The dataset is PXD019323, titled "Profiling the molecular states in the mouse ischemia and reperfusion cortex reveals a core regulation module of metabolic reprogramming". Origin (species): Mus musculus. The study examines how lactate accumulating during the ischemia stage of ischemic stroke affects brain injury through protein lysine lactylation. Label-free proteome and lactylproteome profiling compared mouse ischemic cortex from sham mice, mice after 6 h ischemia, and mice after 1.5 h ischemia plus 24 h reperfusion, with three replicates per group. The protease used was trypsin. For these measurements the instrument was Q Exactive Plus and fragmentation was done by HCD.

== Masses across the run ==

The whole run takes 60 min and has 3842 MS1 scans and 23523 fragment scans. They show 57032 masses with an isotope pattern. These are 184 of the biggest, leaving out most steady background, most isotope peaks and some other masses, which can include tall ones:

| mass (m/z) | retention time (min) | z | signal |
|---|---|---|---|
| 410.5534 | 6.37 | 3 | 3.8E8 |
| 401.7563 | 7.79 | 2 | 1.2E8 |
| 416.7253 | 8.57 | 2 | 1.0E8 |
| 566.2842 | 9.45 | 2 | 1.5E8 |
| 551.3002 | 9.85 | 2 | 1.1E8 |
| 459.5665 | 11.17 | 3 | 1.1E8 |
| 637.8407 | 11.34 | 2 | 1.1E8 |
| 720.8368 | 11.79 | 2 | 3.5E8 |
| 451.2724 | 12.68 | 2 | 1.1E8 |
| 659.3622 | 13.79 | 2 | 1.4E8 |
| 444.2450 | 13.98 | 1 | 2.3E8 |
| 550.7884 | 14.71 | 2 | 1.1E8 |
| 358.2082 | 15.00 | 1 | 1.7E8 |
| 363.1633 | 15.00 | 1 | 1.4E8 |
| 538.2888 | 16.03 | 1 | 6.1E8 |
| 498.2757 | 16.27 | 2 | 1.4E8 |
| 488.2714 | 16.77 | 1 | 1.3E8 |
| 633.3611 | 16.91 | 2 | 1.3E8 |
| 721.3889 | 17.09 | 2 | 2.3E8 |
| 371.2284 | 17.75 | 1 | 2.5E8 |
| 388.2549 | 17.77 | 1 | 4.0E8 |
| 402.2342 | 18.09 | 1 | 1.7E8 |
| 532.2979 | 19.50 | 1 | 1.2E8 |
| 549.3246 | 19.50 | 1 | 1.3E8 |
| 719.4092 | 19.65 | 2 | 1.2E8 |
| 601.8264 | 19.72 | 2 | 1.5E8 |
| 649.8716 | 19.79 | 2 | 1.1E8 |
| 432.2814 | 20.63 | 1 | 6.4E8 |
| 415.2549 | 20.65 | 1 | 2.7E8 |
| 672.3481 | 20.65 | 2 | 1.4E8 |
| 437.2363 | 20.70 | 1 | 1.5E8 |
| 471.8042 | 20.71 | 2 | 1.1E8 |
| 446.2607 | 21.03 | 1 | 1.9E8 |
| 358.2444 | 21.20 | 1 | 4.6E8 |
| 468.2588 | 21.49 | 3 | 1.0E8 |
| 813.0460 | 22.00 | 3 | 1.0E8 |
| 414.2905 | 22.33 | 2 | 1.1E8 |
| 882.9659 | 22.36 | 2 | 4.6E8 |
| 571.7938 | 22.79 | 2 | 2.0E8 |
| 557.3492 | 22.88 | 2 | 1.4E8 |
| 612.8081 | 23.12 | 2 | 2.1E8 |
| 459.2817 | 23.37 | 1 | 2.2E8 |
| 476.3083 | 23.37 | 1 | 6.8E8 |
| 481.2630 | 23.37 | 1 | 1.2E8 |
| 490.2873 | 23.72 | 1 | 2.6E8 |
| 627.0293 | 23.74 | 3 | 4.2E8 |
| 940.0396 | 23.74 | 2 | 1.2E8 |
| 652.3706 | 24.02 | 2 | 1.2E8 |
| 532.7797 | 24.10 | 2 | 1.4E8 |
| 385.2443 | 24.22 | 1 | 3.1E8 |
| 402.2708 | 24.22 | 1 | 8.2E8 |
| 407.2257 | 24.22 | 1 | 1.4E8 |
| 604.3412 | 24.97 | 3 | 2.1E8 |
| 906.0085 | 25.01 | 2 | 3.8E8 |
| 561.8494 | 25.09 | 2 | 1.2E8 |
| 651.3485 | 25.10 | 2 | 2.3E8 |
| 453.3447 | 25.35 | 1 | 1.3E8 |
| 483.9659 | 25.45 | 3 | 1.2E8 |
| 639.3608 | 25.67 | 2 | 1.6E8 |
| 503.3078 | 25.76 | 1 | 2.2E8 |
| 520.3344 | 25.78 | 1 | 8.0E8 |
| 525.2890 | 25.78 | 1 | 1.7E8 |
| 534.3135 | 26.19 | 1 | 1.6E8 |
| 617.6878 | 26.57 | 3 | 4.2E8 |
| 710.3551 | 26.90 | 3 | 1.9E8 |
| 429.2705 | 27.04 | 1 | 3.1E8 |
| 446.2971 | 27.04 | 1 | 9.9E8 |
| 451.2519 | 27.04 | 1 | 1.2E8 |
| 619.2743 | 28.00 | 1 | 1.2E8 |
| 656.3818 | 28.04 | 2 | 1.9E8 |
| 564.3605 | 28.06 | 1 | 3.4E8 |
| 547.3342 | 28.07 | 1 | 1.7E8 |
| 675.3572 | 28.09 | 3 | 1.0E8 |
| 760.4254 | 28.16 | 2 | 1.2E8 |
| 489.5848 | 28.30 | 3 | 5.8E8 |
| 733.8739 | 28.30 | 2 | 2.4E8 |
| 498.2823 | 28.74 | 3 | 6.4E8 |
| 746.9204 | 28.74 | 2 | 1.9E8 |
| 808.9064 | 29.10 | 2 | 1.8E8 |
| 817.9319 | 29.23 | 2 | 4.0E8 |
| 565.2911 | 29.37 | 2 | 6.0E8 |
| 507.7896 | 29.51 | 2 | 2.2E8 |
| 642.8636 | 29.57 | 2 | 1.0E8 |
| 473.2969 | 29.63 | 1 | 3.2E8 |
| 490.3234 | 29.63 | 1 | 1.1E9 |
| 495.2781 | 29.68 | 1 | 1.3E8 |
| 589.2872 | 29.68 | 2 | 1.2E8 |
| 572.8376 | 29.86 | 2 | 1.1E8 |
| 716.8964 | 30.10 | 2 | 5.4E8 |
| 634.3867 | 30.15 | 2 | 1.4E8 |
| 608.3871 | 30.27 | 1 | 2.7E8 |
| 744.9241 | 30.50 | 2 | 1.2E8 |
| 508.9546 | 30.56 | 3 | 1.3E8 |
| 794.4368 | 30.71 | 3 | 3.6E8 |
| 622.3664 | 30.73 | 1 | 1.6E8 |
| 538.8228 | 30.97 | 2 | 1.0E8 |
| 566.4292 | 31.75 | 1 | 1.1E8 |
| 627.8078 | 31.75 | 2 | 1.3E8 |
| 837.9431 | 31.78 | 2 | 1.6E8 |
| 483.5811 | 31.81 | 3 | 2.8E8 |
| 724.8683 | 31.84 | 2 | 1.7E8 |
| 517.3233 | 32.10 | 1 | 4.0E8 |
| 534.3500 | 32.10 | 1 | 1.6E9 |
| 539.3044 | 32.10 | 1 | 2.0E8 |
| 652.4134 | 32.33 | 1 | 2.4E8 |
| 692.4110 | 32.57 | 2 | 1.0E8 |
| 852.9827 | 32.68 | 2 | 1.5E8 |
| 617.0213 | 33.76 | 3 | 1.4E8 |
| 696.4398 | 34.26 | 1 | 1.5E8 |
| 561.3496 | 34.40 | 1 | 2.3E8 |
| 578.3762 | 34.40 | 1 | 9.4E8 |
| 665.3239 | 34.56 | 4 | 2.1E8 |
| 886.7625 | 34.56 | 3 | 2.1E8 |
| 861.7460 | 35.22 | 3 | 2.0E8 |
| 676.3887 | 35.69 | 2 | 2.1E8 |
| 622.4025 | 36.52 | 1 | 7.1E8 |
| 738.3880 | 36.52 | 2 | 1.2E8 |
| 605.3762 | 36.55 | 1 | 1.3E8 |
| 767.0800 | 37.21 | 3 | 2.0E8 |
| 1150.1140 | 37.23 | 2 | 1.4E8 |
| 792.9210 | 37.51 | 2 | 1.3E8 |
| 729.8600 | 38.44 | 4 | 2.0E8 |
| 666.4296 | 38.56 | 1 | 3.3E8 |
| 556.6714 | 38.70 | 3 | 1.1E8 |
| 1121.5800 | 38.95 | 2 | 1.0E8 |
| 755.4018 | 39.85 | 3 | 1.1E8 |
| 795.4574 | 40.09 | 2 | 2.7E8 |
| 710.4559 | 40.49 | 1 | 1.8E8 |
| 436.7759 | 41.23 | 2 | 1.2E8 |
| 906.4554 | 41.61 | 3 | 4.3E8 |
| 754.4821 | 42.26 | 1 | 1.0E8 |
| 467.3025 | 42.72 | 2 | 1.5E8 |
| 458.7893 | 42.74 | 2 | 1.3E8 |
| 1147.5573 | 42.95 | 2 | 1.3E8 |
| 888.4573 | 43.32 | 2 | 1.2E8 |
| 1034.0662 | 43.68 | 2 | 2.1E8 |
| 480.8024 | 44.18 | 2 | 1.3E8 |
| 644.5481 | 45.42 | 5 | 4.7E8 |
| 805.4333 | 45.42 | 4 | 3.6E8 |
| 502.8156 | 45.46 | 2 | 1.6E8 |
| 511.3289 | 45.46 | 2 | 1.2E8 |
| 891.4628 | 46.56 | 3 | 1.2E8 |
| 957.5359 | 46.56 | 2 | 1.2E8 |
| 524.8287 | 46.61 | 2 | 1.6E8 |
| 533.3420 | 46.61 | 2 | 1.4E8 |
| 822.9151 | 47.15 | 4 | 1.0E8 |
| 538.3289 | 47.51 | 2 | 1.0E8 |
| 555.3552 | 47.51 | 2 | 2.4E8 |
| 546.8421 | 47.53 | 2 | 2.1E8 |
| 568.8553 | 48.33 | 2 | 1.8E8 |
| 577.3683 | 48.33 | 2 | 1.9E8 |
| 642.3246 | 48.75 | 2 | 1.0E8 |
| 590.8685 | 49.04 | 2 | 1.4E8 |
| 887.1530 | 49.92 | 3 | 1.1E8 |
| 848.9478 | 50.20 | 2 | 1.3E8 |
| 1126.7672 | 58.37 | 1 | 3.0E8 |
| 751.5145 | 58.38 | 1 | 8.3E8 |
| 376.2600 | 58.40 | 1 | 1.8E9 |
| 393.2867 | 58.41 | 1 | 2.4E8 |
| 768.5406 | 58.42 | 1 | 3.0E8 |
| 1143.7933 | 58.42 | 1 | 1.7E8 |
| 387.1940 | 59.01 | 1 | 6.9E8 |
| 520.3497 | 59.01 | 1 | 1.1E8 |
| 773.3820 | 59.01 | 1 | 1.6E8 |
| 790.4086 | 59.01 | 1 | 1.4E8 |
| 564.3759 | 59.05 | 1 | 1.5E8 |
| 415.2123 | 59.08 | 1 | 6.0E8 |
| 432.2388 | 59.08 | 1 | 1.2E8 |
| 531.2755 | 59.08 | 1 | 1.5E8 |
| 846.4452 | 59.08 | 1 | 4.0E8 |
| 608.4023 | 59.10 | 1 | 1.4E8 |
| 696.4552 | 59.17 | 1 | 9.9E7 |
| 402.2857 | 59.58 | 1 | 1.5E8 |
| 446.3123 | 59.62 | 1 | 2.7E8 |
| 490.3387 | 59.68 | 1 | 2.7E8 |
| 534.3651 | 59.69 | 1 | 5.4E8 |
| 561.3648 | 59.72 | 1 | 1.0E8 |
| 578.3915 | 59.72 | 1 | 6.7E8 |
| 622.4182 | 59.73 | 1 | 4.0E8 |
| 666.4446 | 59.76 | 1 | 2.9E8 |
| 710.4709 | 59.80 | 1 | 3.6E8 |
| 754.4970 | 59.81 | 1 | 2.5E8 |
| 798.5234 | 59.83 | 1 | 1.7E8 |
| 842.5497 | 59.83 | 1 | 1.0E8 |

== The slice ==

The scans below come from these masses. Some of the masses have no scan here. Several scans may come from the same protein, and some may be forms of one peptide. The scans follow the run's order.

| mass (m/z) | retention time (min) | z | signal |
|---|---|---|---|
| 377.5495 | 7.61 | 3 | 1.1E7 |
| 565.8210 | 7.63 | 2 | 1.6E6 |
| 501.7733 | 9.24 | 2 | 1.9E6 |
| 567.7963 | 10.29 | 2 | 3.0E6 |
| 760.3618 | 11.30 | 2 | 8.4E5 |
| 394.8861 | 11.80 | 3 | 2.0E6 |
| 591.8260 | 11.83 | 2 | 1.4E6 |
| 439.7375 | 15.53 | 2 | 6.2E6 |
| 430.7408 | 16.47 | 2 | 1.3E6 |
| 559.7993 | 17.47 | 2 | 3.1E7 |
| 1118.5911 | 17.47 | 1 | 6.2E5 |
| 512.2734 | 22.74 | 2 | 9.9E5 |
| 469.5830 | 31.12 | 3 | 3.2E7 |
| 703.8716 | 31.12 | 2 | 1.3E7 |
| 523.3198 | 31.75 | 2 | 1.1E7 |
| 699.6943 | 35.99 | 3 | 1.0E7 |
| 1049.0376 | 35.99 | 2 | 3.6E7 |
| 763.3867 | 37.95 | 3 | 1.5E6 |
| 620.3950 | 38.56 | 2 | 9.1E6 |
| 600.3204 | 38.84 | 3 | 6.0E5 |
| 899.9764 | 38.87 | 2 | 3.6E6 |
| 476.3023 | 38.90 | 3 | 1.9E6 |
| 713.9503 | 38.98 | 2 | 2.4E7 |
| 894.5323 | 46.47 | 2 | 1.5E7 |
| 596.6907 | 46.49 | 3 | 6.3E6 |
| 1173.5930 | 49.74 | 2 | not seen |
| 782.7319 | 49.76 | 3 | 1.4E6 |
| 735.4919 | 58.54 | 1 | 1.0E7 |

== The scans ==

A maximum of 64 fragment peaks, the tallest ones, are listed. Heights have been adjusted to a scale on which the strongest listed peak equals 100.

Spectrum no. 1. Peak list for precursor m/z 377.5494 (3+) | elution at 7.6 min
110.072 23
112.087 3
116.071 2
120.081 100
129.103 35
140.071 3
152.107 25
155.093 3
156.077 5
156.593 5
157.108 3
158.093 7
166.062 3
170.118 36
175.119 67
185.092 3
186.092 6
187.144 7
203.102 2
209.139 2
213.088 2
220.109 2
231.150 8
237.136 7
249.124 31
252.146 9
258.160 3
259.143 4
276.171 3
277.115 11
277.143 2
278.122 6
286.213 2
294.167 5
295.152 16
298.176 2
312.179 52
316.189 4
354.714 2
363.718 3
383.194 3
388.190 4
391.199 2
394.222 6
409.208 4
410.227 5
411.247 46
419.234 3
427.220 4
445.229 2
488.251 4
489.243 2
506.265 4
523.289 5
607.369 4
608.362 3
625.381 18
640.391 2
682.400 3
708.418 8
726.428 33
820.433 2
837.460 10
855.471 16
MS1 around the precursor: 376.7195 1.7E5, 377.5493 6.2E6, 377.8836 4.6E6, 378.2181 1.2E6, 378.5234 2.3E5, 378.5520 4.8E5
Labelled peaks:
ion	m/z
y1 +R	175.119
y2 +H	312.179
y2++	156.593
y3 +V	411.247
y4 +K[hydroxyisobutyryl]	625.381
y5 +T	726.428
y5++	363.718
y6 +E	855.471
b2 +KF	276.171
b4 +ET	506.265
y1-H2O	157.108
y1-NH3	158.093
y2-H2O	294.167
y2-NH3	295.152
y3-NH3	394.222
y4-H2O	607.369
y5-H2O	708.418
y5-H2O++	354.714
y6-H2O	837.460
y6-H2O++	419.234
b2-H2O	258.160
b2-NH3	259.143
b3-NH3	388.190
b4-H2O	488.251
internal VH-CO	209.139
internal VH	237.136
internal TK[hydroxyisobutyryl]-H2O	298.176
internal TK[hydroxyisobutyryl]	316.189
internal ETK[hydroxyisobutyryl]-H2O	427.220
internal ETK[hydroxyisobutyryl]	445.229
imm(H)	110.072
imm(R-NH3)	112.087
imm(F)	120.081
ID: KFETK[hydroxyisobutyryl]VHR
Confidence in the match: 90%

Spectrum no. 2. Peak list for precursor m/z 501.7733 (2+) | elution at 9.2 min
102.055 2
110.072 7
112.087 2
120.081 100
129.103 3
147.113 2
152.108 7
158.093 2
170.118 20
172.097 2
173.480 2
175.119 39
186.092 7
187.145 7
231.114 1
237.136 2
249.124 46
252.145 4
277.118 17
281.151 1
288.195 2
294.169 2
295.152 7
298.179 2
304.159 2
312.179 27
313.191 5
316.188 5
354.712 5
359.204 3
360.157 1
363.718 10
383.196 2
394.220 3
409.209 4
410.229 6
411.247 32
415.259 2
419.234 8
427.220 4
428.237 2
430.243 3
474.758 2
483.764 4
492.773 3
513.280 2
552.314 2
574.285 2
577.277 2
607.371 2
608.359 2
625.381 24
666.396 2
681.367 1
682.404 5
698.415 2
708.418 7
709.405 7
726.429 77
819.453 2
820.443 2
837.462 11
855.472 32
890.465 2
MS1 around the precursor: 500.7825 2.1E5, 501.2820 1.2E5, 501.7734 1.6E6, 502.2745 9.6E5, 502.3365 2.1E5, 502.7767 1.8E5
Compared with scan 1, the neutral mass is about 128.09 Da lighter. The peaks in common include scan 1's y1, y2, y3, y4, y5, y5++ and y6.
Labelled peaks:
ion	m/z
y1 +R	175.119
y2 +H	312.179
y3 +V	411.247
y4 +K[hydroxyisobutyryl]	625.381
y4++	313.191
y5 +T	726.429
y5++	363.718
y6 +E	855.472
y6++	428.237
b2 +FE	277.118
y1-NH3	158.093
y2-H2O	294.169
y2-NH3	295.152
y3-NH3	394.220
y4-H2O	607.371
y4-NH3	608.359
y5-H2O	708.418
y5-NH3	709.405
y5-H2O++	354.712
y6-H2O	837.462
y6-H2O++	419.234
b3-H2O	360.157
b4-H2O	574.285
a2	249.124
precursor-H2O++	492.773
internal VH	237.136
internal TK[hydroxyisobutyryl]-CO	288.195
internal TK[hydroxyisobutyryl]-H2O	298.179
internal TK[hydroxyisobutyryl]	316.188
internal TK[hydroxyisobutyryl]V	415.259
internal TK[hydroxyisobutyryl]VH	552.314
imm(E)	102.055
imm(H)	110.072
imm(R-NH3)	112.087
imm(F)	120.081
ID: FETK[hydroxyisobutyryl]VHR
Confidence in the match: 90%

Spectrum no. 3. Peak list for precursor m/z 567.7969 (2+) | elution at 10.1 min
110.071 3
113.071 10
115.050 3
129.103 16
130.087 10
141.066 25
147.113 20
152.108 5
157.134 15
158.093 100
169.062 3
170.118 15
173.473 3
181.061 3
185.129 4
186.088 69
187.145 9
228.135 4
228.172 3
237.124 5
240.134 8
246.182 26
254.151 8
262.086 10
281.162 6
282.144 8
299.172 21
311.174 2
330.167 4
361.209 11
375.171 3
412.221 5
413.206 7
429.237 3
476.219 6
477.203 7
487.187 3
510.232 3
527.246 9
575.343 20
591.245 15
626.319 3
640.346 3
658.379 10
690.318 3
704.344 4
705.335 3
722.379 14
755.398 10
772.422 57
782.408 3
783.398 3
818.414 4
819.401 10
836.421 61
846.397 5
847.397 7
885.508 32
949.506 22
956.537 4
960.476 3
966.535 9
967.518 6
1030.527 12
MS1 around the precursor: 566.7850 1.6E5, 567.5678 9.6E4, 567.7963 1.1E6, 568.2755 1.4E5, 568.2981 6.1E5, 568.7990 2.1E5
Labelled peaks:
ion	m/z
y1 +K	147.113
y2 +V	246.182
y3 +D	361.209
y4 +K[hydroxyisobutyryl]	575.343
y5 +M[Oxidation]	722.379
y6 +N	836.421
y7 +I	949.506
b2 +NA	186.088
b3 +I	299.172
y1-H2O	129.103
y1-NH3	130.087
y2-H2O	228.172
y5-CH4SO	658.379
y6-CH4SO	772.422
y6-H2O	818.414
y6-NH3	819.401
y7-CH4SO	885.508
b2-NH3	169.062
b3-H2O	281.162
b3-NH3	282.144
a2	158.093
internal AI-CO	157.134
internal AI	185.129
internal IN	228.135
internal NM[Oxidation]	262.086
internal K[hydroxyisobutyryl]D	330.167
internal INM[Oxidation]	375.171
internal K[hydroxyisobutyryl]DV	429.237
internal NM[Oxidation]K[hydroxyisobutyryl]	476.219
internal M[Oxidation]K[hydroxyisobutyryl]D	477.203
internal NM[Oxidation]K[hydroxyisobutyryl]D	591.245
ID: NAINM[Oxidation]K[hydroxyisobutyryl]DVK
Confidence in the match: 90%

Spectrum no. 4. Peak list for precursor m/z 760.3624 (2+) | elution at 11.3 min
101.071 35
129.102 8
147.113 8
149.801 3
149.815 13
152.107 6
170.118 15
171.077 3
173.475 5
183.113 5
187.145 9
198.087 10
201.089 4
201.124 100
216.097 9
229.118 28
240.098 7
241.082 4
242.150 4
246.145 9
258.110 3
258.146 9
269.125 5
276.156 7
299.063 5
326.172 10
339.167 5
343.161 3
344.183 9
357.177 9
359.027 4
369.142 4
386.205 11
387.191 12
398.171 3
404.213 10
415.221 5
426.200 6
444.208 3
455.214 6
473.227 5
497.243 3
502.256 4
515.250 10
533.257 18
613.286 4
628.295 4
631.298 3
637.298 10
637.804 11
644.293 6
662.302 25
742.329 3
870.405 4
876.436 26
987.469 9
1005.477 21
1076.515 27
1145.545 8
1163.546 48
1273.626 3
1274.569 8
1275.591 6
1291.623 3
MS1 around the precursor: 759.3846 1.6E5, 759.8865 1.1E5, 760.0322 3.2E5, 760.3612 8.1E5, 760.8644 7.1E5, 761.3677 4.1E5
Labelled peaks:
ion	m/z
y1 +K	147.113
y2 +E	276.156
y3 +Q	404.213
y4 +E	533.257
y5 +E	662.302
y6 +K[hydroxyisobutyryl]	876.436
y7 +E	1005.477
y8 +A	1076.515
y9 +S	1163.546
y10 +Q	1291.623
b2 +DL	229.118
b3 +Q	357.177
b4 +S	444.208
b5 +A	515.250
b6 +E	644.293
b8 +K[hydroxyisobutyryl]E	987.469
y1-H2O	129.102
y2-H2O	258.146
y3-H2O	386.205
y3-NH3	387.191
y9-H2O	1145.545
y10-NH3	1274.569
y10-H2O++	637.298
b3-H2O	339.167
b4-H2O	426.200
b5-H2O	497.243
a2	201.124
internal QS-H2O	198.087
internal AE	201.089
internal QS	216.097
internal EQ-H2O	240.098
internal LQ	242.150
internal EQ	258.110
internal EK[hydroxyisobutyryl]-H2O	326.172
internal EK[hydroxyisobutyryl]	344.183
internal AEK[hydroxyisobutyryl]	415.221
internal EK[hydroxyisobutyryl]E-H2O	455.214
internal EK[hydroxyisobutyryl]E	473.227
internal SAEK[hydroxyisobutyryl]	502.256
imm(Q)	101.071
y10-H2O++ iso1	637.804
ID: DLQSAEK[hydroxyisobutyryl]EEQEK
Confidence in the match: 90%

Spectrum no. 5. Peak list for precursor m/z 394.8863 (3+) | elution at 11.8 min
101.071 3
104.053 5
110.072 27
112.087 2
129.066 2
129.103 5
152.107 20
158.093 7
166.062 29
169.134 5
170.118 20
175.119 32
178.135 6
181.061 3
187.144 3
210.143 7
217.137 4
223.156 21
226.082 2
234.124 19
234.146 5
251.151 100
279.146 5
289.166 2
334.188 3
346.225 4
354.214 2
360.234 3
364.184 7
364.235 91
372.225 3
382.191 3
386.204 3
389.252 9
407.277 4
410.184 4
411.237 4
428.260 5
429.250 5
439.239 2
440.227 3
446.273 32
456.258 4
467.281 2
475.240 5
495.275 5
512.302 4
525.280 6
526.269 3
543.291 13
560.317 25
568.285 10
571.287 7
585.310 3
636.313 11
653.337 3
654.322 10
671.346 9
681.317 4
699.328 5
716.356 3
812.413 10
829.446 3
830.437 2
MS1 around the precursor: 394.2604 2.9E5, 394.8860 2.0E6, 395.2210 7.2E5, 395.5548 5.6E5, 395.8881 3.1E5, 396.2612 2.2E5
Labelled peaks:
ion	m/z
y1 +R	175.119
y2 +K[hydroxyisobutyryl]	389.252
y3 +G	446.273
y4 +N	560.317
b2 +IH	251.151
b3 +L	364.235
b4 +M	495.275
y1-NH3	158.093
y2-NH3	372.225
y3-H2O	428.260
y3-NH3	429.250
y4-NH3	543.291
y5-NH3	671.346
b3-H2O	346.225
a2	223.156
a4	467.281
internal HLM	382.191
internal NGK[hydroxyisobutyryl]	386.204
imm(Q)	101.071
imm(M)	104.053
imm(H)	110.072
imm(R-NH3)	112.087
ID: IHLMQNGK[hydroxyisobutyryl]R
Confidence in the match: 90%

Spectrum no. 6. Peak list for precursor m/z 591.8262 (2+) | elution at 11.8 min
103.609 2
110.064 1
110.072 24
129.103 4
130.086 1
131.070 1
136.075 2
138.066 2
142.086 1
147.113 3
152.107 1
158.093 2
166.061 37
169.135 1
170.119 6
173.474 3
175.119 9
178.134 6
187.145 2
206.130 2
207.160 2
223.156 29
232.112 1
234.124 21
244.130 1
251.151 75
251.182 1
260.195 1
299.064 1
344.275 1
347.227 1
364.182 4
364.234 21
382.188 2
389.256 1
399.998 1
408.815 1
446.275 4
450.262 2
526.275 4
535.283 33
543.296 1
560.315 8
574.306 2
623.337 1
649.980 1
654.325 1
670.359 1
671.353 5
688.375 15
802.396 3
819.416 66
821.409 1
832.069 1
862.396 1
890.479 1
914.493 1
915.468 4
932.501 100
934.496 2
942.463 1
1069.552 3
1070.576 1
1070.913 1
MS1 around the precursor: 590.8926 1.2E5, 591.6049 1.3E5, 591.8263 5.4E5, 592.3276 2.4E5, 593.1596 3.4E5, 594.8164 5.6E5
The same neutral mass as scan 5, at another charge and at about the same time. Recurring here: scan 5's b2, b3, y1, y2, y3 and y4.
Labelled peaks:
ion	m/z
y1 +R	175.119
y2 +K[hydroxyisobutyryl]	389.256
y3 +G	446.275
y4 +N	560.315
y5 +Q	688.375
y6 +M	819.416
y7 +L	932.501
y8 +H	1069.552
y8++	535.283
b2 +IH	251.151
b3 +L	364.234
b5 +MQ	623.337
y1-NH3	158.093
y5-NH3	671.353
y6-NH3	802.396
y7-NH3	915.468
a2	223.156
imm(H)	110.072
ID: IHLMQNGK[hydroxyisobutyryl]R
Confidence in the match: 90%

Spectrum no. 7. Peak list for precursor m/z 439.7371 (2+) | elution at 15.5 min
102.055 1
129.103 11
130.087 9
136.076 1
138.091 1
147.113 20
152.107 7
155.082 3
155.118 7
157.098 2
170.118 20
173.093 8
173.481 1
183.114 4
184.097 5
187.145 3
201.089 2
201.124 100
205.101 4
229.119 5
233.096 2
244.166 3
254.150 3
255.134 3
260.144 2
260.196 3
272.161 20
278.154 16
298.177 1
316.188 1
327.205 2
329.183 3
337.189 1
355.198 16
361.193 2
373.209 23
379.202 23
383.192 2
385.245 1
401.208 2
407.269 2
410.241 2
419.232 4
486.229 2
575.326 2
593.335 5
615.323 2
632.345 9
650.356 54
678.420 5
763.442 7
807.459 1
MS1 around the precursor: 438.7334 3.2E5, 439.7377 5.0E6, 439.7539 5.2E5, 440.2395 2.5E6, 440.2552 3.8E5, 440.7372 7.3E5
Labelled peaks:
ion	m/z
y1 +K	147.113
y2 +M	278.154
y3 +T	379.202
y4 +K[hydroxyisobutyryl]	593.335
y5 +G	650.356
y6 +L	763.442
b2 +DL	229.119
y1-H2O	129.103
y1-NH3	130.087
y2-H2O	260.144
y3-H2O	361.193
y4-H2O	575.326
y5-H2O	632.345
a2	201.124
internal TM-CO	205.101
internal TM	233.096
internal GK[hydroxyisobutyryl]-CO	244.166
internal GK[hydroxyisobutyryl]	272.161
internal K[hydroxyisobutyryl]T-H2O	298.177
internal K[hydroxyisobutyryl]T	316.188
internal GK[hydroxyisobutyryl]T-H2O	355.198
internal GK[hydroxyisobutyryl]T	373.209
internal LGK[hydroxyisobutyryl]	385.245
ID: DLGK[hydroxyisobutyryl]TMK
Confidence in the match: 90%

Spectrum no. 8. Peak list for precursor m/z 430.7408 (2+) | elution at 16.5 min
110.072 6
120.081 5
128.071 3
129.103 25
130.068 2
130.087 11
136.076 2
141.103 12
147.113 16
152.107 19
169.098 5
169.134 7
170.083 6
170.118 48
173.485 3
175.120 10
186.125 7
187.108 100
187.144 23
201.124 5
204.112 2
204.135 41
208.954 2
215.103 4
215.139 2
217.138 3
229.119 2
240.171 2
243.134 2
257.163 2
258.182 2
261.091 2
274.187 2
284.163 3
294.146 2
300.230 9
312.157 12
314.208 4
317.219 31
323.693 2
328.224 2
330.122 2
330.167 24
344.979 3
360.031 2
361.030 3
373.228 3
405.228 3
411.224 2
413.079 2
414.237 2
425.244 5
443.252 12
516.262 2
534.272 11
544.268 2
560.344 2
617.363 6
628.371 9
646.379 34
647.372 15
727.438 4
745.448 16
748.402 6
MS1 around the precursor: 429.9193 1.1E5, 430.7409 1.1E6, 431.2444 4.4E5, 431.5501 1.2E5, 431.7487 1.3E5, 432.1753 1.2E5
Labelled peaks:
ion	m/z
y1 +K	147.113
y2 +G	204.135
y3 +L	317.219
y5 +K[hydroxyisobutyryl]D	646.379
y5++	323.693
y6 +V	745.448
y6++	373.228
b2 +DV	215.103
b4 +K[hydroxyisobutyryl]D	544.268
y1-H2O	129.103
y1-NH3	130.087
y2-H2O	186.125
y4-H2O	414.237
y5-H2O	628.371
y6-H2O	727.438
b3-H2O	411.224
a2	187.108
internal DL-CO	201.124
internal DL	229.119
internal VK[hydroxyisobutyryl]	314.208
internal K[hydroxyisobutyryl]D	330.167
internal K[hydroxyisobutyryl]DL	443.252
ID: DVK[hydroxyisobutyryl]DLGK
Confidence in the match: 90%

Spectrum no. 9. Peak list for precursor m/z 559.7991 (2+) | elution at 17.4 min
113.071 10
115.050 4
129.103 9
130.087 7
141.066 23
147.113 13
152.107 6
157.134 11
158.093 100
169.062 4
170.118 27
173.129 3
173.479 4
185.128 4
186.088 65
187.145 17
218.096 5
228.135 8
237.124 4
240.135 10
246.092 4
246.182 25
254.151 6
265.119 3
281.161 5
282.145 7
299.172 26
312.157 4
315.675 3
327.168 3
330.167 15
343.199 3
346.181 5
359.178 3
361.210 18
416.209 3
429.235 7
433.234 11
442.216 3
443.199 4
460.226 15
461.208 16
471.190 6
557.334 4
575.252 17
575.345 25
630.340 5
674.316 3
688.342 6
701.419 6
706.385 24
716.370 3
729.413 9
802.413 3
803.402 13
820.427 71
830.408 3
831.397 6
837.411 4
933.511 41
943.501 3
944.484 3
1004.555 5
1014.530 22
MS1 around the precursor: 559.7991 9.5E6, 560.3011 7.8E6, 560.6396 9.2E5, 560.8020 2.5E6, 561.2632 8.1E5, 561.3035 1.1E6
Against scan 3, the neutral mass is about 16.00 Da lighter. Recurring here: that scan's b2, b3, y1, y2, y3 and y4. Moved by the same mass: scan 3's y5 to 706.385, y6 to 820.427, y7 to 933.511.
Labelled peaks:
ion	m/z
y1 +K	147.113
y2 +V	246.182
y3 +D	361.210
y4 +K[hydroxyisobutyryl]	575.345
y5 +M	706.385
y6 +N	820.427
y7 +I	933.511
y8 +A	1004.555
b2 +NA	186.088
b3 +I	299.172
y1-H2O	129.103
y1-NH3	130.087
y3-H2O	343.199
y4-H2O	557.334
y6-H2O	802.413
y6-NH3	803.402
b2-NH3	169.062
b3-H2O	281.161
b3-NH3	282.145
a2	158.093
internal AI-CO	157.134
internal AI	185.128
internal NM-CO	218.096
internal IN	228.135
internal NM	246.092
internal K[hydroxyisobutyryl]D	330.167
internal MK[hydroxyisobutyryl]	346.181
internal INM	359.178
internal K[hydroxyisobutyryl]DV	429.235
internal NMK[hydroxyisobutyryl]	460.226
internal MK[hydroxyisobutyryl]D	461.208
internal NMK[hydroxyisobutyryl]D	575.252
ID: NAINMK[hydroxyisobutyryl]DVK
Confidence in the match: 90%

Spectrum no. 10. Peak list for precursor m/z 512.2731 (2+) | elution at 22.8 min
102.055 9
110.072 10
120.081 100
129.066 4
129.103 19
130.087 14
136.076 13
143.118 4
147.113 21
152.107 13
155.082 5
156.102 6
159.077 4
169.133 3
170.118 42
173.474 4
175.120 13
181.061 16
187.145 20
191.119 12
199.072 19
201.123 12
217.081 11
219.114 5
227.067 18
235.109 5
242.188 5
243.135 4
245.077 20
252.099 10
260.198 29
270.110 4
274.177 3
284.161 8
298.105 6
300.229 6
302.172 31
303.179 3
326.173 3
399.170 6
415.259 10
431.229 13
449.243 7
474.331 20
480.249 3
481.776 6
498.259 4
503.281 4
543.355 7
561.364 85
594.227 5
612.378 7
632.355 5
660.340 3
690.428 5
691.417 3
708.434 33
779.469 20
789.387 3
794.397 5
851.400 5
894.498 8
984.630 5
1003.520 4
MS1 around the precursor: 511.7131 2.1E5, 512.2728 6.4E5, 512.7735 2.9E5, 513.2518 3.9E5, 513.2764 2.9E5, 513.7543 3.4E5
Labelled peaks:
ion	m/z
y1 +K	147.113
y2 +L	260.198
y3 +K[hydroxyisobutyryl]	474.331
y4 +S	561.364
y5 +F	708.434
y6 +A	779.469
y7 +D	894.498
b2 +ED	245.077
y1-H2O	129.103
y1-NH3	130.087
y2-H2O	242.188
y4-H2O	543.355
y5-H2O	690.428
b2-H2O	227.067
b3-H2O	298.105
a1	102.055
a2	217.081
internal AF-CO	191.119
internal AF	219.114
internal FS	235.109
internal SK[hydroxyisobutyryl]-CO	274.177
internal SK[hydroxyisobutyryl]-H2O	284.161
internal SK[hydroxyisobutyryl]	302.172
internal SK[hydroxyisobutyryl]L	415.259
internal FSK[hydroxyisobutyryl]-H2O	431.229
internal FSK[hydroxyisobutyryl]	449.243
imm(F)	120.081
ID: EDAFSK[hydroxyisobutyryl]LK
Confidence in the match: 90%

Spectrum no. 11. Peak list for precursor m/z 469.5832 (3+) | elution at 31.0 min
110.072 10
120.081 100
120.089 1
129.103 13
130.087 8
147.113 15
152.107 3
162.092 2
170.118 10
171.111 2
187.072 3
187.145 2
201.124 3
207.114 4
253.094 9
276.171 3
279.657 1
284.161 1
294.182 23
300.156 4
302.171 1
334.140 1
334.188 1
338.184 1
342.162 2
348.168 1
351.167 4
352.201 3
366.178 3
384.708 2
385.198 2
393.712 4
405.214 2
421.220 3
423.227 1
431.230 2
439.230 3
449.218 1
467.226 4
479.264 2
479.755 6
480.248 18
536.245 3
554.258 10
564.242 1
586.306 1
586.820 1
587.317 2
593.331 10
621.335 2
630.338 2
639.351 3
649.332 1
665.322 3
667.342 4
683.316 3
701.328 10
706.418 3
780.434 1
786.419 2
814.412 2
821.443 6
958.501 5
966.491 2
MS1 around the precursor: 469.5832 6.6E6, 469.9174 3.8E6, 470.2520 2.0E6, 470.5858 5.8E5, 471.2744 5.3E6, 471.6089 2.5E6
Labelled peaks:
ion	m/z
y1 +K	147.113
y2 +F	294.182
y3 +E	423.227
y4 +G	480.248
y5 +I	593.331
y6 +I	706.418
y7 +D	821.443
y8 +H	958.501
y8++	479.755
y9++ +K[hydroxyisobutyryl]	586.820
y10++ +S	630.338
b4	586.306
b5 +D	701.328
b5++	351.167
b6 +I	814.412
y1-H2O	129.103
y1-NH3	130.087
y2-H2O	276.171
y3-H2O	405.214
y10-H2O++	621.335
b3-H2O	431.230
b5-H2O	683.316
b5-H2O++	342.162
a2	207.114
a6	786.419
internal GE	187.072
internal HD	253.094
internal SK[hydroxyisobutyryl]-H2O	284.161
internal IGE	300.156
internal SK[hydroxyisobutyryl]	302.171
internal GEF	334.140
internal K[hydroxyisobutyryl]H	352.201
internal HDI	366.178
internal SK[hydroxyisobutyryl]H-H2O	421.220
internal SK[hydroxyisobutyryl]H	439.230
internal K[hydroxyisobutyryl]HD	467.226
internal HDII	479.264
internal SK[hydroxyisobutyryl]HD	554.258
imm(H)	110.072
imm(F)	120.081
y9++ iso1	587.317
ID: FSK[hydroxyisobutyryl]HDIIGEFK
Confidence in the match: 90%

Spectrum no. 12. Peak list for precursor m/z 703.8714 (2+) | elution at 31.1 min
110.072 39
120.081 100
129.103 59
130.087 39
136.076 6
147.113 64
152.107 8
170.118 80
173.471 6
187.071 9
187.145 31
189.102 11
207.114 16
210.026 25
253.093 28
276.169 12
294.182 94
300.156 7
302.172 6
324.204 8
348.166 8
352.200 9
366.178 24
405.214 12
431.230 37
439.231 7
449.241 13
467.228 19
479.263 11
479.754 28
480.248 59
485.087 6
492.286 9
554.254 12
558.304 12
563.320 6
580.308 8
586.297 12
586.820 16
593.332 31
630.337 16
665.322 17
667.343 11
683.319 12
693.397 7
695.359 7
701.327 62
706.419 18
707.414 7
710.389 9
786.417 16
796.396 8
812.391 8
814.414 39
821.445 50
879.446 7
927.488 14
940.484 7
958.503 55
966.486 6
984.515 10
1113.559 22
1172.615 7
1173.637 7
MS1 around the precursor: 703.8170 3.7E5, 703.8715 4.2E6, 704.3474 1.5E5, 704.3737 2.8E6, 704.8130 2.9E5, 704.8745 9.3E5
The same neutral mass as scan 11, at another charge and at about the same time. The peaks in common include that scan's y4, y5, y6, y7, y8, y8++, y9++ and y10++.
Labelled peaks:
ion	m/z
y1 +K	147.113
y2 +F	294.182
y4 +GE	480.248
y5 +I	593.332
y6 +I	706.419
y7 +D	821.445
y8 +H	958.503
y8++	479.754
y9++ +K[hydroxyisobutyryl]	586.820
y10++ +S	630.337
b3 +FSK[hydroxyisobutyryl]	449.241
b4 +H	586.297
b5 +D	701.327
b6 +I	814.414
b7 +I	927.488
b8 +G	984.515
b9 +E	1113.559
y1-H2O	129.103
y1-NH3	130.087
y2-H2O	276.169
y3-H2O	405.214
y8-H2O	940.484
b3-H2O	431.230
b5-H2O	683.319
b6-H2O	796.396
a2	207.114
a4	558.304
a6	786.417
precursor-NH3++	695.359
internal GE	187.071
internal HD	253.093
internal IGE	300.156
internal SK[hydroxyisobutyryl]	302.172
internal K[hydroxyisobutyryl]H-CO	324.204
internal K[hydroxyisobutyryl]H	352.200
internal HDI	366.178
internal SK[hydroxyisobutyryl]H	439.231
internal K[hydroxyisobutyryl]HD	467.228
internal HDII	479.263
internal SK[hydroxyisobutyryl]HD	554.254
internal K[hydroxyisobutyryl]HDI	580.308
imm(H)	110.072
imm(F)	120.081
ID: FSK[hydroxyisobutyryl]HDIIGEFK
Confidence in the match: 90%

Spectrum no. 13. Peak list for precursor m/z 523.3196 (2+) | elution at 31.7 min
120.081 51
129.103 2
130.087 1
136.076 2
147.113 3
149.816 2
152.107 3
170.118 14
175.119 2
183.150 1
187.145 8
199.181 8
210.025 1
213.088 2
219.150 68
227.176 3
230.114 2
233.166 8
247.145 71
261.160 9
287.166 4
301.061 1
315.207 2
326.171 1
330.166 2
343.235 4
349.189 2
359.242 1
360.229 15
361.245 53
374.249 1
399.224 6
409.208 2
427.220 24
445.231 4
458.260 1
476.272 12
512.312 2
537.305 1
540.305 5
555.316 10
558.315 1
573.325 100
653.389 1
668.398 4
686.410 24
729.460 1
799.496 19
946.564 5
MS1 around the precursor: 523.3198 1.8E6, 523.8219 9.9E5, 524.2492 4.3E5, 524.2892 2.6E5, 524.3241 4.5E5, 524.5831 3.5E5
Labelled peaks:
ion	m/z
y1 +K	147.113
y2 +K[hydroxyisobutyryl]	361.245
y3 +D	476.272
y4 +P	573.325
y4++	287.166
y5 +L	686.410
y6 +L	799.496
y7 +F	946.564
b2 +VF	247.145
b3 +L	360.229
y1-H2O	129.103
y1-NH3	130.087
y2-H2O	343.235
y3-H2O	458.260
y4-H2O	555.316
y5-H2O	668.398
a2	219.150
internal LL-CO	199.181
internal PD	213.088
internal LL	227.176
internal FL-CO	233.166
internal FL	261.160
internal LPD	326.171
internal DK[hydroxyisobutyryl]	330.166
internal PDK[hydroxyisobutyryl]	427.220
internal LPDK[hydroxyisobutyryl]	540.305
imm(F)	120.081
ID: VFLLPDK[hydroxyisobutyryl]K
Confidence in the match: 90%

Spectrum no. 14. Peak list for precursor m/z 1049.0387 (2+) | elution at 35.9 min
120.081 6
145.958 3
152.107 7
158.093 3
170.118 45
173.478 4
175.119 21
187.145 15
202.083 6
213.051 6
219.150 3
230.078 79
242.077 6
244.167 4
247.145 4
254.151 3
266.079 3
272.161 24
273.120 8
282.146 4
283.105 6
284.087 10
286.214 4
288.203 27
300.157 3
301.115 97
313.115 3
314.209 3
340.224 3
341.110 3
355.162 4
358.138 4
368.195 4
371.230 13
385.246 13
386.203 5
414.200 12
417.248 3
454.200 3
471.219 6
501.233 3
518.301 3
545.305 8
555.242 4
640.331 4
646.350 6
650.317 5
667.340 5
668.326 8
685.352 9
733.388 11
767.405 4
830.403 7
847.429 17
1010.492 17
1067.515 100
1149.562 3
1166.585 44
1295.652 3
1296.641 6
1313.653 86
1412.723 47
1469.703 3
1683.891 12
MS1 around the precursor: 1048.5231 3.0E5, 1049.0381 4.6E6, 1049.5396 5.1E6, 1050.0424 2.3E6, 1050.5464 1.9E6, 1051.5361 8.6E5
Labelled peaks:
ion	m/z
y1 +R	175.119
y2 +L	288.203
y3 +E	417.248
y5 +GA	545.305
y6 +T	646.350
y7 +S	733.388
y8 +N	847.429
y9 +Y	1010.492
y10 +G	1067.515
y11 +V	1166.585
y12 +F	1313.653
y13 +V	1412.723
b2 +ND	230.078
b3 +A	301.115
b4 +I	414.200
b5 +G	471.219
b6 +K[hydroxyisobutyryl]	685.352
y1-NH3	158.093
y8-NH3	830.403
y11-NH3	1149.562
y12-H2O	1295.652
b2-NH3	213.051
b3-H2O	283.105
b3-NH3	284.087
b6-H2O	667.340
b6-NH3	668.326
a2	202.083
a3	273.120
a4	386.203
internal VF-CO	219.150
internal GK[hydroxyisobutyryl]-CO	244.167
internal VF	247.145
internal GK[hydroxyisobutyryl]	272.161
internal K[hydroxyisobutyryl]V-CO	286.214
internal DAI	300.157
internal K[hydroxyisobutyryl]V	314.209
internal GK[hydroxyisobutyryl]V	371.230
internal IGK[hydroxyisobutyryl]	385.246
internal GK[hydroxyisobutyryl]VF	518.301
imm(F)	120.081
ID: NDAIGK[hydroxyisobutyryl]VFVGYNSTGAELR
Confidence in the match: 90%

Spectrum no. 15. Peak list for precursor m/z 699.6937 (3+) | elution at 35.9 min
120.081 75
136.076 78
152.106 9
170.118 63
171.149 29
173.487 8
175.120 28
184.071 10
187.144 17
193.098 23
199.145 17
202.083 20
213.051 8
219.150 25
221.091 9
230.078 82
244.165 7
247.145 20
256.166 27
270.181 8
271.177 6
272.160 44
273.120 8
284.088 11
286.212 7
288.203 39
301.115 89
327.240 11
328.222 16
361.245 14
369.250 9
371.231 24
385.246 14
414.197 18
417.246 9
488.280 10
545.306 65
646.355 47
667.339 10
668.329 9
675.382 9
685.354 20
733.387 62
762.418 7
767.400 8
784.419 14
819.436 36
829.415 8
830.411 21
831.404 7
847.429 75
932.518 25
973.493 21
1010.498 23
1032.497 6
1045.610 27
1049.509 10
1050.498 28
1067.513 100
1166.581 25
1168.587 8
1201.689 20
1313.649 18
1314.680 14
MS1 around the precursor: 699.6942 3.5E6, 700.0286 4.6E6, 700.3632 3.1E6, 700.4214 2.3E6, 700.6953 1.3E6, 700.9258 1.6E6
Same neutral mass as scan 14, at another charge and at about the same time. Recurring here: that scan's y5, y6, y7, y8, y9, y10, y11 and y12.
Labelled peaks:
ion	m/z
y1 +R	175.120
y2 +L	288.203
y3 +E	417.246
y4 +A	488.280
y5 +G	545.306
y6 +T	646.355
y7 +S	733.387
y8 +N	847.429
y9 +Y	1010.498
y10 +G	1067.513
y11 +V	1166.581
y12 +F	1313.649
b2 +ND	230.078
b3 +A	301.115
b4 +I	414.197
b6 +GK[hydroxyisobutyryl]	685.354
b7 +V	784.419
y2-NH3	271.177
y8-H2O	829.415
y10-H2O	1049.509
b2-NH3	213.051
b3-NH3	284.088
b6-H2O	667.339
b6-NH3	668.329
b7-NH3	767.400
a2	202.083
a3	273.120
internal GY-CO	193.098
internal VF-CO	219.150
internal GY	221.091
internal GK[hydroxyisobutyryl]-CO	244.165
internal VF	247.145
internal GK[hydroxyisobutyryl]	272.160
internal GK[hydroxyisobutyryl]V	371.231
internal IGK[hydroxyisobutyryl]	385.246
imm(F)	120.081
imm(Y)	136.076
ID: NDAIGK[hydroxyisobutyryl]VFVGYNSTGAELR
Confidence in the match: 90%

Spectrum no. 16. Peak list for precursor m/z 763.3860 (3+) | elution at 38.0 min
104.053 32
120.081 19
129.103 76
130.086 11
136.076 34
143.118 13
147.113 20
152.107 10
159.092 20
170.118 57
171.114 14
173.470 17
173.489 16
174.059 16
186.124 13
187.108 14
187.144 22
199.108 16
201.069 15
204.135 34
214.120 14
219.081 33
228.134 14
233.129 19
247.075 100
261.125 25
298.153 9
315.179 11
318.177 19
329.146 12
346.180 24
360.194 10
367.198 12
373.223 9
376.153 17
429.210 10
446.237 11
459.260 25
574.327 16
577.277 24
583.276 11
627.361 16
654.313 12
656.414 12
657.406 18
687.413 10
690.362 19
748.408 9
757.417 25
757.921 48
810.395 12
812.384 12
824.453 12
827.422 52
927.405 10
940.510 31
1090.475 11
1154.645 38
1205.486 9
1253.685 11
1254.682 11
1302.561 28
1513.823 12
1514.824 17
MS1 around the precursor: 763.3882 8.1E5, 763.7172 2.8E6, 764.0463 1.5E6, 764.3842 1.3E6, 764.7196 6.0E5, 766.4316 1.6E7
Labelled peaks:
ion	m/z
y1 +K	147.113
y2 +G	204.135
y3 +N	318.177
y4 +Q	446.237
y5 +M	577.277
y6 +L	690.362
y7 +H	827.422
y8 +I	940.510
y9 +K[hydroxyisobutyryl]	1154.645
y10++ +V	627.361
y12 +PY	1513.823
y12++	757.417
b2 +MD	247.075
y1-H2O	129.103
y1-NH3	130.086
y2-H2O	186.124
y2-NH3	187.108
y4-NH3	429.210
y7-NH3	810.395
a2	219.081
internal GL-CO	143.118
internal GL	171.114
internal VGG	214.120
internal GGL	228.134
internal PY-CO	233.129
internal PY	261.125
internal DVGG	329.146
internal PYV	360.194
internal DPY	376.153
internal PYVK[hydroxyisobutyryl]	574.327
internal PYVK[hydroxyisobutyryl]I	687.413
imm(M)	104.053
imm(Y)	136.076
y12 iso1	1514.824
ID: MDVGGLSDPYVK[hydroxyisobutyryl]IHLMQNGK
Confidence in the match: 90%

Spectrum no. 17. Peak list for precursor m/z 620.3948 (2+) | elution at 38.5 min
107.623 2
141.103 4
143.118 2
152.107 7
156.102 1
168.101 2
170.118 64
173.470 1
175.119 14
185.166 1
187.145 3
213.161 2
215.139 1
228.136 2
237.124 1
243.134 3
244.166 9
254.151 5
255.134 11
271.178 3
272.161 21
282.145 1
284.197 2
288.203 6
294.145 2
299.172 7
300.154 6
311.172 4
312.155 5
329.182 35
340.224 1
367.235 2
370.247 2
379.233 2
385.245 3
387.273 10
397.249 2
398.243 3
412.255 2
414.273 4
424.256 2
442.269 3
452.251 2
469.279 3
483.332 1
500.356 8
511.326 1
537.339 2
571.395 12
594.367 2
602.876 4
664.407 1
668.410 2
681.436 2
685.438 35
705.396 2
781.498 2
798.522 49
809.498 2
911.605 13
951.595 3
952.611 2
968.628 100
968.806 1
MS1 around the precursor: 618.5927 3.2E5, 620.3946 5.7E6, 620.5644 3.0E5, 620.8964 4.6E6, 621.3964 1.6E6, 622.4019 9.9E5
Labelled peaks:
ion	m/z
y1 +R	175.119
y2 +I	288.203
y3 +V	387.273
y4 +I	500.356
y5 +A	571.395
y6 +N	685.438
y7 +L	798.522
y8 +L	911.605
y9 +G	968.628
b2 +GK[hydroxyisobutyryl]	272.161
b3 +G	329.182
b4 +L	442.269
y2-NH3	271.178
y3-NH3	370.247
y4-NH3	483.332
y6-NH3	668.410
y7-NH3	781.498
y9-NH3	951.595
b2-H2O	254.151
b2-NH3	255.134
b3-H2O	311.172
b3-NH3	312.155
b4-H2O	424.256
b5-H2O	537.339
a2	244.166
a4	414.273
internal IV-CO	185.166
internal IV	213.161
internal LN	228.136
internal GLL	284.197
internal LNA	299.172
internal K[hydroxyisobutyryl]GL	385.245
internal GLLN	398.243
internal LLNA	412.255
ID: GK[hydroxyisobutyryl]GLLNAIVIR
Confidence in the match: 90%

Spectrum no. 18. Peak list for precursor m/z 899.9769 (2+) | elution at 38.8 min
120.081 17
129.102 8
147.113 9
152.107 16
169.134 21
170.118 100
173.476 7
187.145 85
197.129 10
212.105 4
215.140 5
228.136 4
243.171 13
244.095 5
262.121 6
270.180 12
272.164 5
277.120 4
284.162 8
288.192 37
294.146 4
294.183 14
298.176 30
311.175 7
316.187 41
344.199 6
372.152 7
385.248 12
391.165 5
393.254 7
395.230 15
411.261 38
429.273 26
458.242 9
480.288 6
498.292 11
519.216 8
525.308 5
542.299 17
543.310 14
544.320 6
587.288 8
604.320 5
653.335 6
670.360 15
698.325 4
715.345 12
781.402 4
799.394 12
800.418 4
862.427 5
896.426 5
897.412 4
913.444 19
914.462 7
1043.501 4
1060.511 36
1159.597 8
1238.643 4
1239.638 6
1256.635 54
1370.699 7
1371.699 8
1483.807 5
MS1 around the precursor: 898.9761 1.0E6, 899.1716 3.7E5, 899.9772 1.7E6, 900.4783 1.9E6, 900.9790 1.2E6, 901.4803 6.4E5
Labelled peaks:
ion	m/z
y1 +K	147.113
y2 +F	294.183
y3 +T	395.230
y4 +F	542.299
y5 +Q	670.360
y6 +E	799.394
y7 +N	913.444
y8 +F	1060.511
y10 +PV	1256.635
b2 +K[hydroxyisobutyryl]T	316.187
b3 +L	429.273
b4 +N	543.310
y1-H2O	129.102
y5-NH3	653.335
y7-NH3	896.426
b2-H2O	298.176
b3-H2O	411.261
b4-H2O	525.308
b10-H2O	1239.638
a1	187.145
a2	288.192
internal PV-CO	169.134
internal PV	197.129
internal NP	212.105
internal TL	215.140
internal LN	228.136
internal NE	244.095
internal FN	262.121
internal NPV	311.175
internal PVF	344.199
internal NEQ	372.152
internal FNE	391.165
internal NPVF	458.242
internal PVFNE	587.288
internal PVFNEQ	715.345
imm(F)	120.081
ID: K[hydroxyisobutyryl]TLNPVFNEQFTFK
Confidence in the match: 90%

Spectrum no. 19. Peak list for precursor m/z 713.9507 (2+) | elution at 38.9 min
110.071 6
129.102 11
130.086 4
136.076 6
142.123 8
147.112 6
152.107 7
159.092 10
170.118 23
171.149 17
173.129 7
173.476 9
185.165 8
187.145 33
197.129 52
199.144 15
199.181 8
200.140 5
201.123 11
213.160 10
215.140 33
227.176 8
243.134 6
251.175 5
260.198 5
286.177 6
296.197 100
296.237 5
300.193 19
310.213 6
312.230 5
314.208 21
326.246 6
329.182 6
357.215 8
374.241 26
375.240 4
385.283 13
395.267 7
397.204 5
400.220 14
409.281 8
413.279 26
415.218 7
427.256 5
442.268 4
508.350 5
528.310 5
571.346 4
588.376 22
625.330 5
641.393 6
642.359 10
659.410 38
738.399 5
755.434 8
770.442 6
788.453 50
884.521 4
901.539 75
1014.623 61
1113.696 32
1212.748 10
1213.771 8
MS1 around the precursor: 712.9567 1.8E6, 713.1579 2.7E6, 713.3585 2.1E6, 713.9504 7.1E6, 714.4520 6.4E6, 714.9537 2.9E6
Labelled peaks:
ion	m/z
y1 +K	147.112
y2 +L	260.198
y3 +N	374.241
y4 +K[hydroxyisobutyryl]	588.376
y5 +A	659.410
y6 +E	788.453
y7 +L	901.539
y8 +I	1014.623
y9 +V	1113.696
b2 +LT	215.140
b3 +V	314.208
b4 +V	413.279
y1-H2O	129.102
y1-NH3	130.086
y3-NH3	357.215
y4-NH3	571.346
y6-H2O	770.442
y7-H2O++	442.268
b2-H2O	197.129
b3-H2O	296.197
b4-H2O	395.267
b5-H2O	508.350
a2	187.145
a4	385.283
internal VV-CO	171.149
internal TV-CO	173.129
internal VI-CO	185.165
internal VV	199.144
internal IL-CO	199.181
internal TV	201.123
internal VI	213.160
internal IL	227.176
internal LE	243.134
internal AK[hydroxyisobutyryl]	286.177
internal TVV	300.193
internal VVI	312.230
internal VIL	326.246
internal K[hydroxyisobutyryl]N	329.182
internal AK[hydroxyisobutyryl]N	400.220
internal EAK[hydroxyisobutyryl]	415.218
internal ILEA	427.256
ID: LTVVILEAK[hydroxyisobutyryl]NLK
Confidence in the match: 90%

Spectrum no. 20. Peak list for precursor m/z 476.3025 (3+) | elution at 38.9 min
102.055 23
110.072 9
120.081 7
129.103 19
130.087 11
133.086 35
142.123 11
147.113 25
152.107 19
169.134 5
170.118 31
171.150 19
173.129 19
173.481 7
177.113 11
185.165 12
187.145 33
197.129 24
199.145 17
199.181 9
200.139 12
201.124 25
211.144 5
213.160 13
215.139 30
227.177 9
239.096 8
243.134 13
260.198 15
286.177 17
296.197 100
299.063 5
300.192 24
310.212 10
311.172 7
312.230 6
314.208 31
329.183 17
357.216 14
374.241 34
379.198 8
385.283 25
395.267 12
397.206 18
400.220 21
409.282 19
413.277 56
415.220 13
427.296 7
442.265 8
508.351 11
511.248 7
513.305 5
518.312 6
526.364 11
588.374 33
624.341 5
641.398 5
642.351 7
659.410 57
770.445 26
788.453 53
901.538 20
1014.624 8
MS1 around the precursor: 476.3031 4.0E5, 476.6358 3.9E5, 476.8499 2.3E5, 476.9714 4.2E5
Same neutral mass as scan 19, in a different charge state and at about the same time. Recurring here: that scan's y1, y2, y3, y4, y5, y6, y7 and y8.
Labelled peaks:
ion	m/z
y1 +K	147.113
y2 +L	260.198
y3 +N	374.241
y4 +K[hydroxyisobutyryl]	588.374
y5 +A	659.410
y6 +E	788.453
y7 +L	901.538
y8 +I	1014.624
b2 +LT	215.139
b3 +V	314.208
b4 +V	413.277
b5 +I	526.364
y1-H2O	129.103
y1-NH3	130.087
y3-NH3	357.216
y4-NH3++	286.177
y6-H2O	770.445
y7-H2O++	442.265
b2-H2O	197.129
b3-H2O	296.197
b4-H2O	395.267
b5-H2O	508.351
a2	187.145
a4	385.283
internal VV-CO	171.150
internal TV-CO	173.129
internal VI-CO	185.165
internal VV	199.145
internal IL-CO	199.181
internal TV	201.124
internal VI	213.160
internal IL	227.177
internal LE	243.134
internal TVV	300.192
internal VVI	312.230
internal K[hydroxyisobutyryl]N	329.183
internal AK[hydroxyisobutyryl]N	400.220
internal EAK[hydroxyisobutyryl]	415.220
internal AK[hydroxyisobutyryl]NL	513.305
imm(E)	102.055
ID: LTVVILEAK[hydroxyisobutyryl]NLK
Confidence in the match: 90%

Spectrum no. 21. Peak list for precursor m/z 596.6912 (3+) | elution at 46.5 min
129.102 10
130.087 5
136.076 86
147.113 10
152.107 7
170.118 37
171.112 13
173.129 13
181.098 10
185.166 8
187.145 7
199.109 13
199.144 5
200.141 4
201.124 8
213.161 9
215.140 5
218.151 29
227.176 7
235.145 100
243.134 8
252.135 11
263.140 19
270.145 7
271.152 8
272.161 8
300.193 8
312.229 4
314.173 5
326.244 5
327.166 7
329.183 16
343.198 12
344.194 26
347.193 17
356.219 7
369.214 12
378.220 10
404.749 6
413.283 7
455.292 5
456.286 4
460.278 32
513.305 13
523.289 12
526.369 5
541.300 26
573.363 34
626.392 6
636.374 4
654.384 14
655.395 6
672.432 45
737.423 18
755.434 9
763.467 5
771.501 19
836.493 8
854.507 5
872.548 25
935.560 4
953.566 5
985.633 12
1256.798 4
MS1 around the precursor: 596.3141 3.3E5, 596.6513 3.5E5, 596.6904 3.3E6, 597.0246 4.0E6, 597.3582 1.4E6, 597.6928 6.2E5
Labelled peaks:
ion	m/z
y1 +K	147.113
y2 +A	218.151
y3 +E	347.193
y4 +L	460.278
y5 +I	573.363
y6 +V	672.432
y7 +V	771.501
y8 +T	872.548
y9 +L	985.633
y11 +GK[hydroxyisobutyryl]	1256.798
y14++ +PTA	763.467
b2 +YV	263.140
y1-H2O	129.102
y1-NH3	130.087
y2-H2O	200.141
y2-NH3	201.124
y3-H2O	329.183
a2	235.145
internal PT-CO	171.112
internal PT-H2O	181.098
internal VI-CO	185.166
internal LT-CO	187.145
internal PT	199.109
internal VV	199.144
internal VI	213.161
internal LT	215.140
internal IL	227.176
internal LE	243.134
internal PTA-H2O	252.135
internal PTA	270.145
internal GK[hydroxyisobutyryl]	272.161
internal TVV	300.193
internal VVI	312.229
internal LEA	314.173
internal VIL	326.244
internal PTAG	327.166
internal AGK[hydroxyisobutyryl]	343.198
internal ILE	356.219
internal VPTA	369.214
internal VILE	455.292
internal AGK[hydroxyisobutyryl]L	456.286
internal PTAGK[hydroxyisobutyryl]	541.300
internal PTAGK[hydroxyisobutyryl]L	654.384
imm(Y)	136.076
ID: YVPTAGK[hydroxyisobutyryl]LTVVILEAK
Confidence in the match: 90%

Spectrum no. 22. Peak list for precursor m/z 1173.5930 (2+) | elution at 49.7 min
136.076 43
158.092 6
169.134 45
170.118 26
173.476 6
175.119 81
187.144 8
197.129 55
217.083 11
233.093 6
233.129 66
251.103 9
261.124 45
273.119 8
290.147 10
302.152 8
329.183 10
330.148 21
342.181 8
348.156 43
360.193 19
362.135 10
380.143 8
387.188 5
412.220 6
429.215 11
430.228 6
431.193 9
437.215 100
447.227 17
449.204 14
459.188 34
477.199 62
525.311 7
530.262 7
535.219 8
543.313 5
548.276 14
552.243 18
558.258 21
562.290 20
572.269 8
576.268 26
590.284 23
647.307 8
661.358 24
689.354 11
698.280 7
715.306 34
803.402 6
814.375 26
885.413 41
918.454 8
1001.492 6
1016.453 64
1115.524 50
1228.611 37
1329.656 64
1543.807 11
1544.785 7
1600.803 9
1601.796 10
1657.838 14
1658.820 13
Labelled peaks:
ion	m/z
y1 +R	175.119
y2 +D	290.147
y3 +F	437.215
y4 +D	552.243
y5 +Y	715.306
y6 +V	814.375
y7 +A	885.413
y8 +M	1016.453
y9 +V	1115.524
y10 +L	1228.611
y11 +T	1329.656
y13 +GK[hydroxyisobutyryl]	1600.803
y14 +G	1657.838
b2 +VP	197.129
b3 +Y	360.193
b4 +S	447.227
b5 +E	576.268
b6 +L	689.354
b8 +GG	803.402
y1-NH3	158.092
y2-NH3	273.119
y4-NH3	535.219
y5-NH3	698.280
b3-H2O	342.181
b4-H2O	429.215
b5-H2O	558.258
a2	169.134
a5	548.276
a6	661.358
internal SE	217.083
internal YS-H2O	233.093
internal PY-CO	233.129
internal YS	251.103
internal PY	261.124
internal VMA	302.152
internal GGK[hydroxyisobutyryl]	329.183
internal PYS-H2O	330.148
internal PYS	348.156
internal SELG	387.188
internal GGK[hydroxyisobutyryl]T	430.228
internal AVYD	449.204
internal PYSE	477.199
internal PYSEL	590.284
internal PYSELG	647.307
imm(Y)	136.076
y13 iso1	1601.796
ID: VPYSELGGK[hydroxyisobutyryl]TLVMAVYDFDR
Confidence in the match: 90%

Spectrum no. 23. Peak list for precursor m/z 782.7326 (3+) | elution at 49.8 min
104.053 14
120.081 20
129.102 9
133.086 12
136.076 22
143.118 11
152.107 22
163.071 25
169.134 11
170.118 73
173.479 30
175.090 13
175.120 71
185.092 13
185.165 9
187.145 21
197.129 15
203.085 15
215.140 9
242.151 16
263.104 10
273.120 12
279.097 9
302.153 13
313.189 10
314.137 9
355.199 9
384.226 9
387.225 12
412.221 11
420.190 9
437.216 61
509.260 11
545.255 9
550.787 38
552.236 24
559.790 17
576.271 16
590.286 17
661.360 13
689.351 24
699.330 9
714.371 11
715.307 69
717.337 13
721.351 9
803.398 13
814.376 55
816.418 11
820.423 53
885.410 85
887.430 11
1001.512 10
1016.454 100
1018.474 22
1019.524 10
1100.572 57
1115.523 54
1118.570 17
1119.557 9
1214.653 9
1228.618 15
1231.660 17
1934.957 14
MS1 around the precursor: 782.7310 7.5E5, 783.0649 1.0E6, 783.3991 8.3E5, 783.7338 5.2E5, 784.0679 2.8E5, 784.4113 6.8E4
Same neutral mass as scan 22, at another charge and at about the same time. Shared peaks include scan 22's y3, y4, y5, y6, y7, y8, y9 and y10.
Labelled peaks:
ion	m/z
y1 +R	175.120
y3 +FD	437.216
y4 +D	552.236
y5 +Y	715.307
y6 +V	814.376
y7 +A	885.410
y8 +M	1016.454
y9 +V	1115.523
y10 +L	1228.618
b2 +VP	197.129
b5 +YSE	576.271
b6 +L	689.351
b8 +GG	803.398
b10 +K[hydroxyisobutyryl]T	1118.570
b10++	559.790
b11 +L	1231.660
y2-NH3	273.120
y3-NH3	420.190
y14-H2O++	820.423
b10-H2O	1100.572
b10-H2O++	550.787
a2	169.134
a6	661.360
internal MA-CO	175.090
internal TL-CO	187.145
internal MA	203.085
internal TL	215.140
internal DF	263.104
internal YD	279.097
internal VMA	302.153
internal PYSEL	590.286
imm(M)	104.053
imm(F)	120.081
imm(Y)	136.076
ID: VPYSELGGK[hydroxyisobutyryl]TLVMAVYDFDR
Confidence in the match: 90%

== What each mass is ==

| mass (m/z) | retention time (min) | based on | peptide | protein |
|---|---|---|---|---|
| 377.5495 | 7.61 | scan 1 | KFETK[hydroxyisobutyryl]VHR | Syt1 |
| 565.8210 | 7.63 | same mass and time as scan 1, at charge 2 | KFETK[hydroxyisobutyryl]VHR | Syt1 |
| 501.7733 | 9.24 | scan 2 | FETK[hydroxyisobutyryl]VHR | Syt1 |
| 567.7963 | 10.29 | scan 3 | NAINM[Oxidation]K[hydroxyisobutyryl]DVK | Syt1 |
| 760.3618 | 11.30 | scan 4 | DLQSAEK[hydroxyisobutyryl]EEQEK | Syt1 |
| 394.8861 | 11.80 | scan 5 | IHLMQNGK[hydroxyisobutyryl]R | Syt1 (or a close relative) |
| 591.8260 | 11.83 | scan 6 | IHLMQNGK[hydroxyisobutyryl]R | Syt1 (or a close relative) |
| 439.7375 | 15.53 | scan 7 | DLGK[hydroxyisobutyryl]TMK | Syt1 |
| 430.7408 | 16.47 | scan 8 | DVK[hydroxyisobutyryl]DLGK | Syt1 |
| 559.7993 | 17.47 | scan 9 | NAINMK[hydroxyisobutyryl]DVK | Syt1 |
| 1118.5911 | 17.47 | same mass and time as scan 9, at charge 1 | NAINMK[hydroxyisobutyryl]DVK | Syt1 |
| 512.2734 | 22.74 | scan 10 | EDAFSK[hydroxyisobutyryl]LK | Syt1 |
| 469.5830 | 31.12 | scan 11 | FSK[hydroxyisobutyryl]HDIIGEFK | Syt1 |
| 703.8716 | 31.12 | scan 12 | FSK[hydroxyisobutyryl]HDIIGEFK | Syt1 |
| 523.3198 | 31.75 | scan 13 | VFLLPDK[hydroxyisobutyryl]K | Syt1 (or a close relative) |
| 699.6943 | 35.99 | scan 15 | NDAIGK[hydroxyisobutyryl]VFVGYNSTGAELR | Syt1 |
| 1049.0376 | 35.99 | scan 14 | NDAIGK[hydroxyisobutyryl]VFVGYNSTGAELR | Syt1 |
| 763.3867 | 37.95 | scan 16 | MDVGGLSDPYVK[hydroxyisobutyryl]IHLMQNGK | Syt1 (or a close relative) |
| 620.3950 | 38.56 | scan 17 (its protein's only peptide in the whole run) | GK[hydroxyisobutyryl]GLLNAIVIR | Oat (rests on one peptide) |
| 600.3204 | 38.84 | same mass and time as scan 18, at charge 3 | K[hydroxyisobutyryl]TLNPVFNEQFTFK | Syt1 |
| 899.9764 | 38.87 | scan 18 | K[hydroxyisobutyryl]TLNPVFNEQFTFK | Syt1 |
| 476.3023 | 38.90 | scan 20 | LTVVILEAK[hydroxyisobutyryl]NLK | Syt1 |
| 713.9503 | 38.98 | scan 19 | LTVVILEAK[hydroxyisobutyryl]NLK | Syt1 |
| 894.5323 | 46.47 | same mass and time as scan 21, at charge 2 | YVPTAGK[hydroxyisobutyryl]LTVVILEAK | Syt1 |
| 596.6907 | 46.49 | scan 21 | YVPTAGK[hydroxyisobutyryl]LTVVILEAK | Syt1 |
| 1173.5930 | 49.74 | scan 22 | VPYSELGGK[hydroxyisobutyryl]TLVMAVYDFDR | Syt1 |
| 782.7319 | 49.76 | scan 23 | VPYSELGGK[hydroxyisobutyryl]TLVMAVYDFDR | Syt1 |
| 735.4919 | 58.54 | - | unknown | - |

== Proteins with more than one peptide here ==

- Scans 1, 2, 3, 4, 5, 6, 7, 8, 9, 10, 11, 12, 13, 14, 15, 16, 18, 19, 20, 21, 22 and 23: 16 peptides of Synaptotagmin-1 (Syt1, P46096). These scans cover residues 36-43, 99-114, 183-190, 192-244, 261-272, 282-300, 302-322 and 370-388 of its 421 residues. 3 of the peptides could also come from a close relative.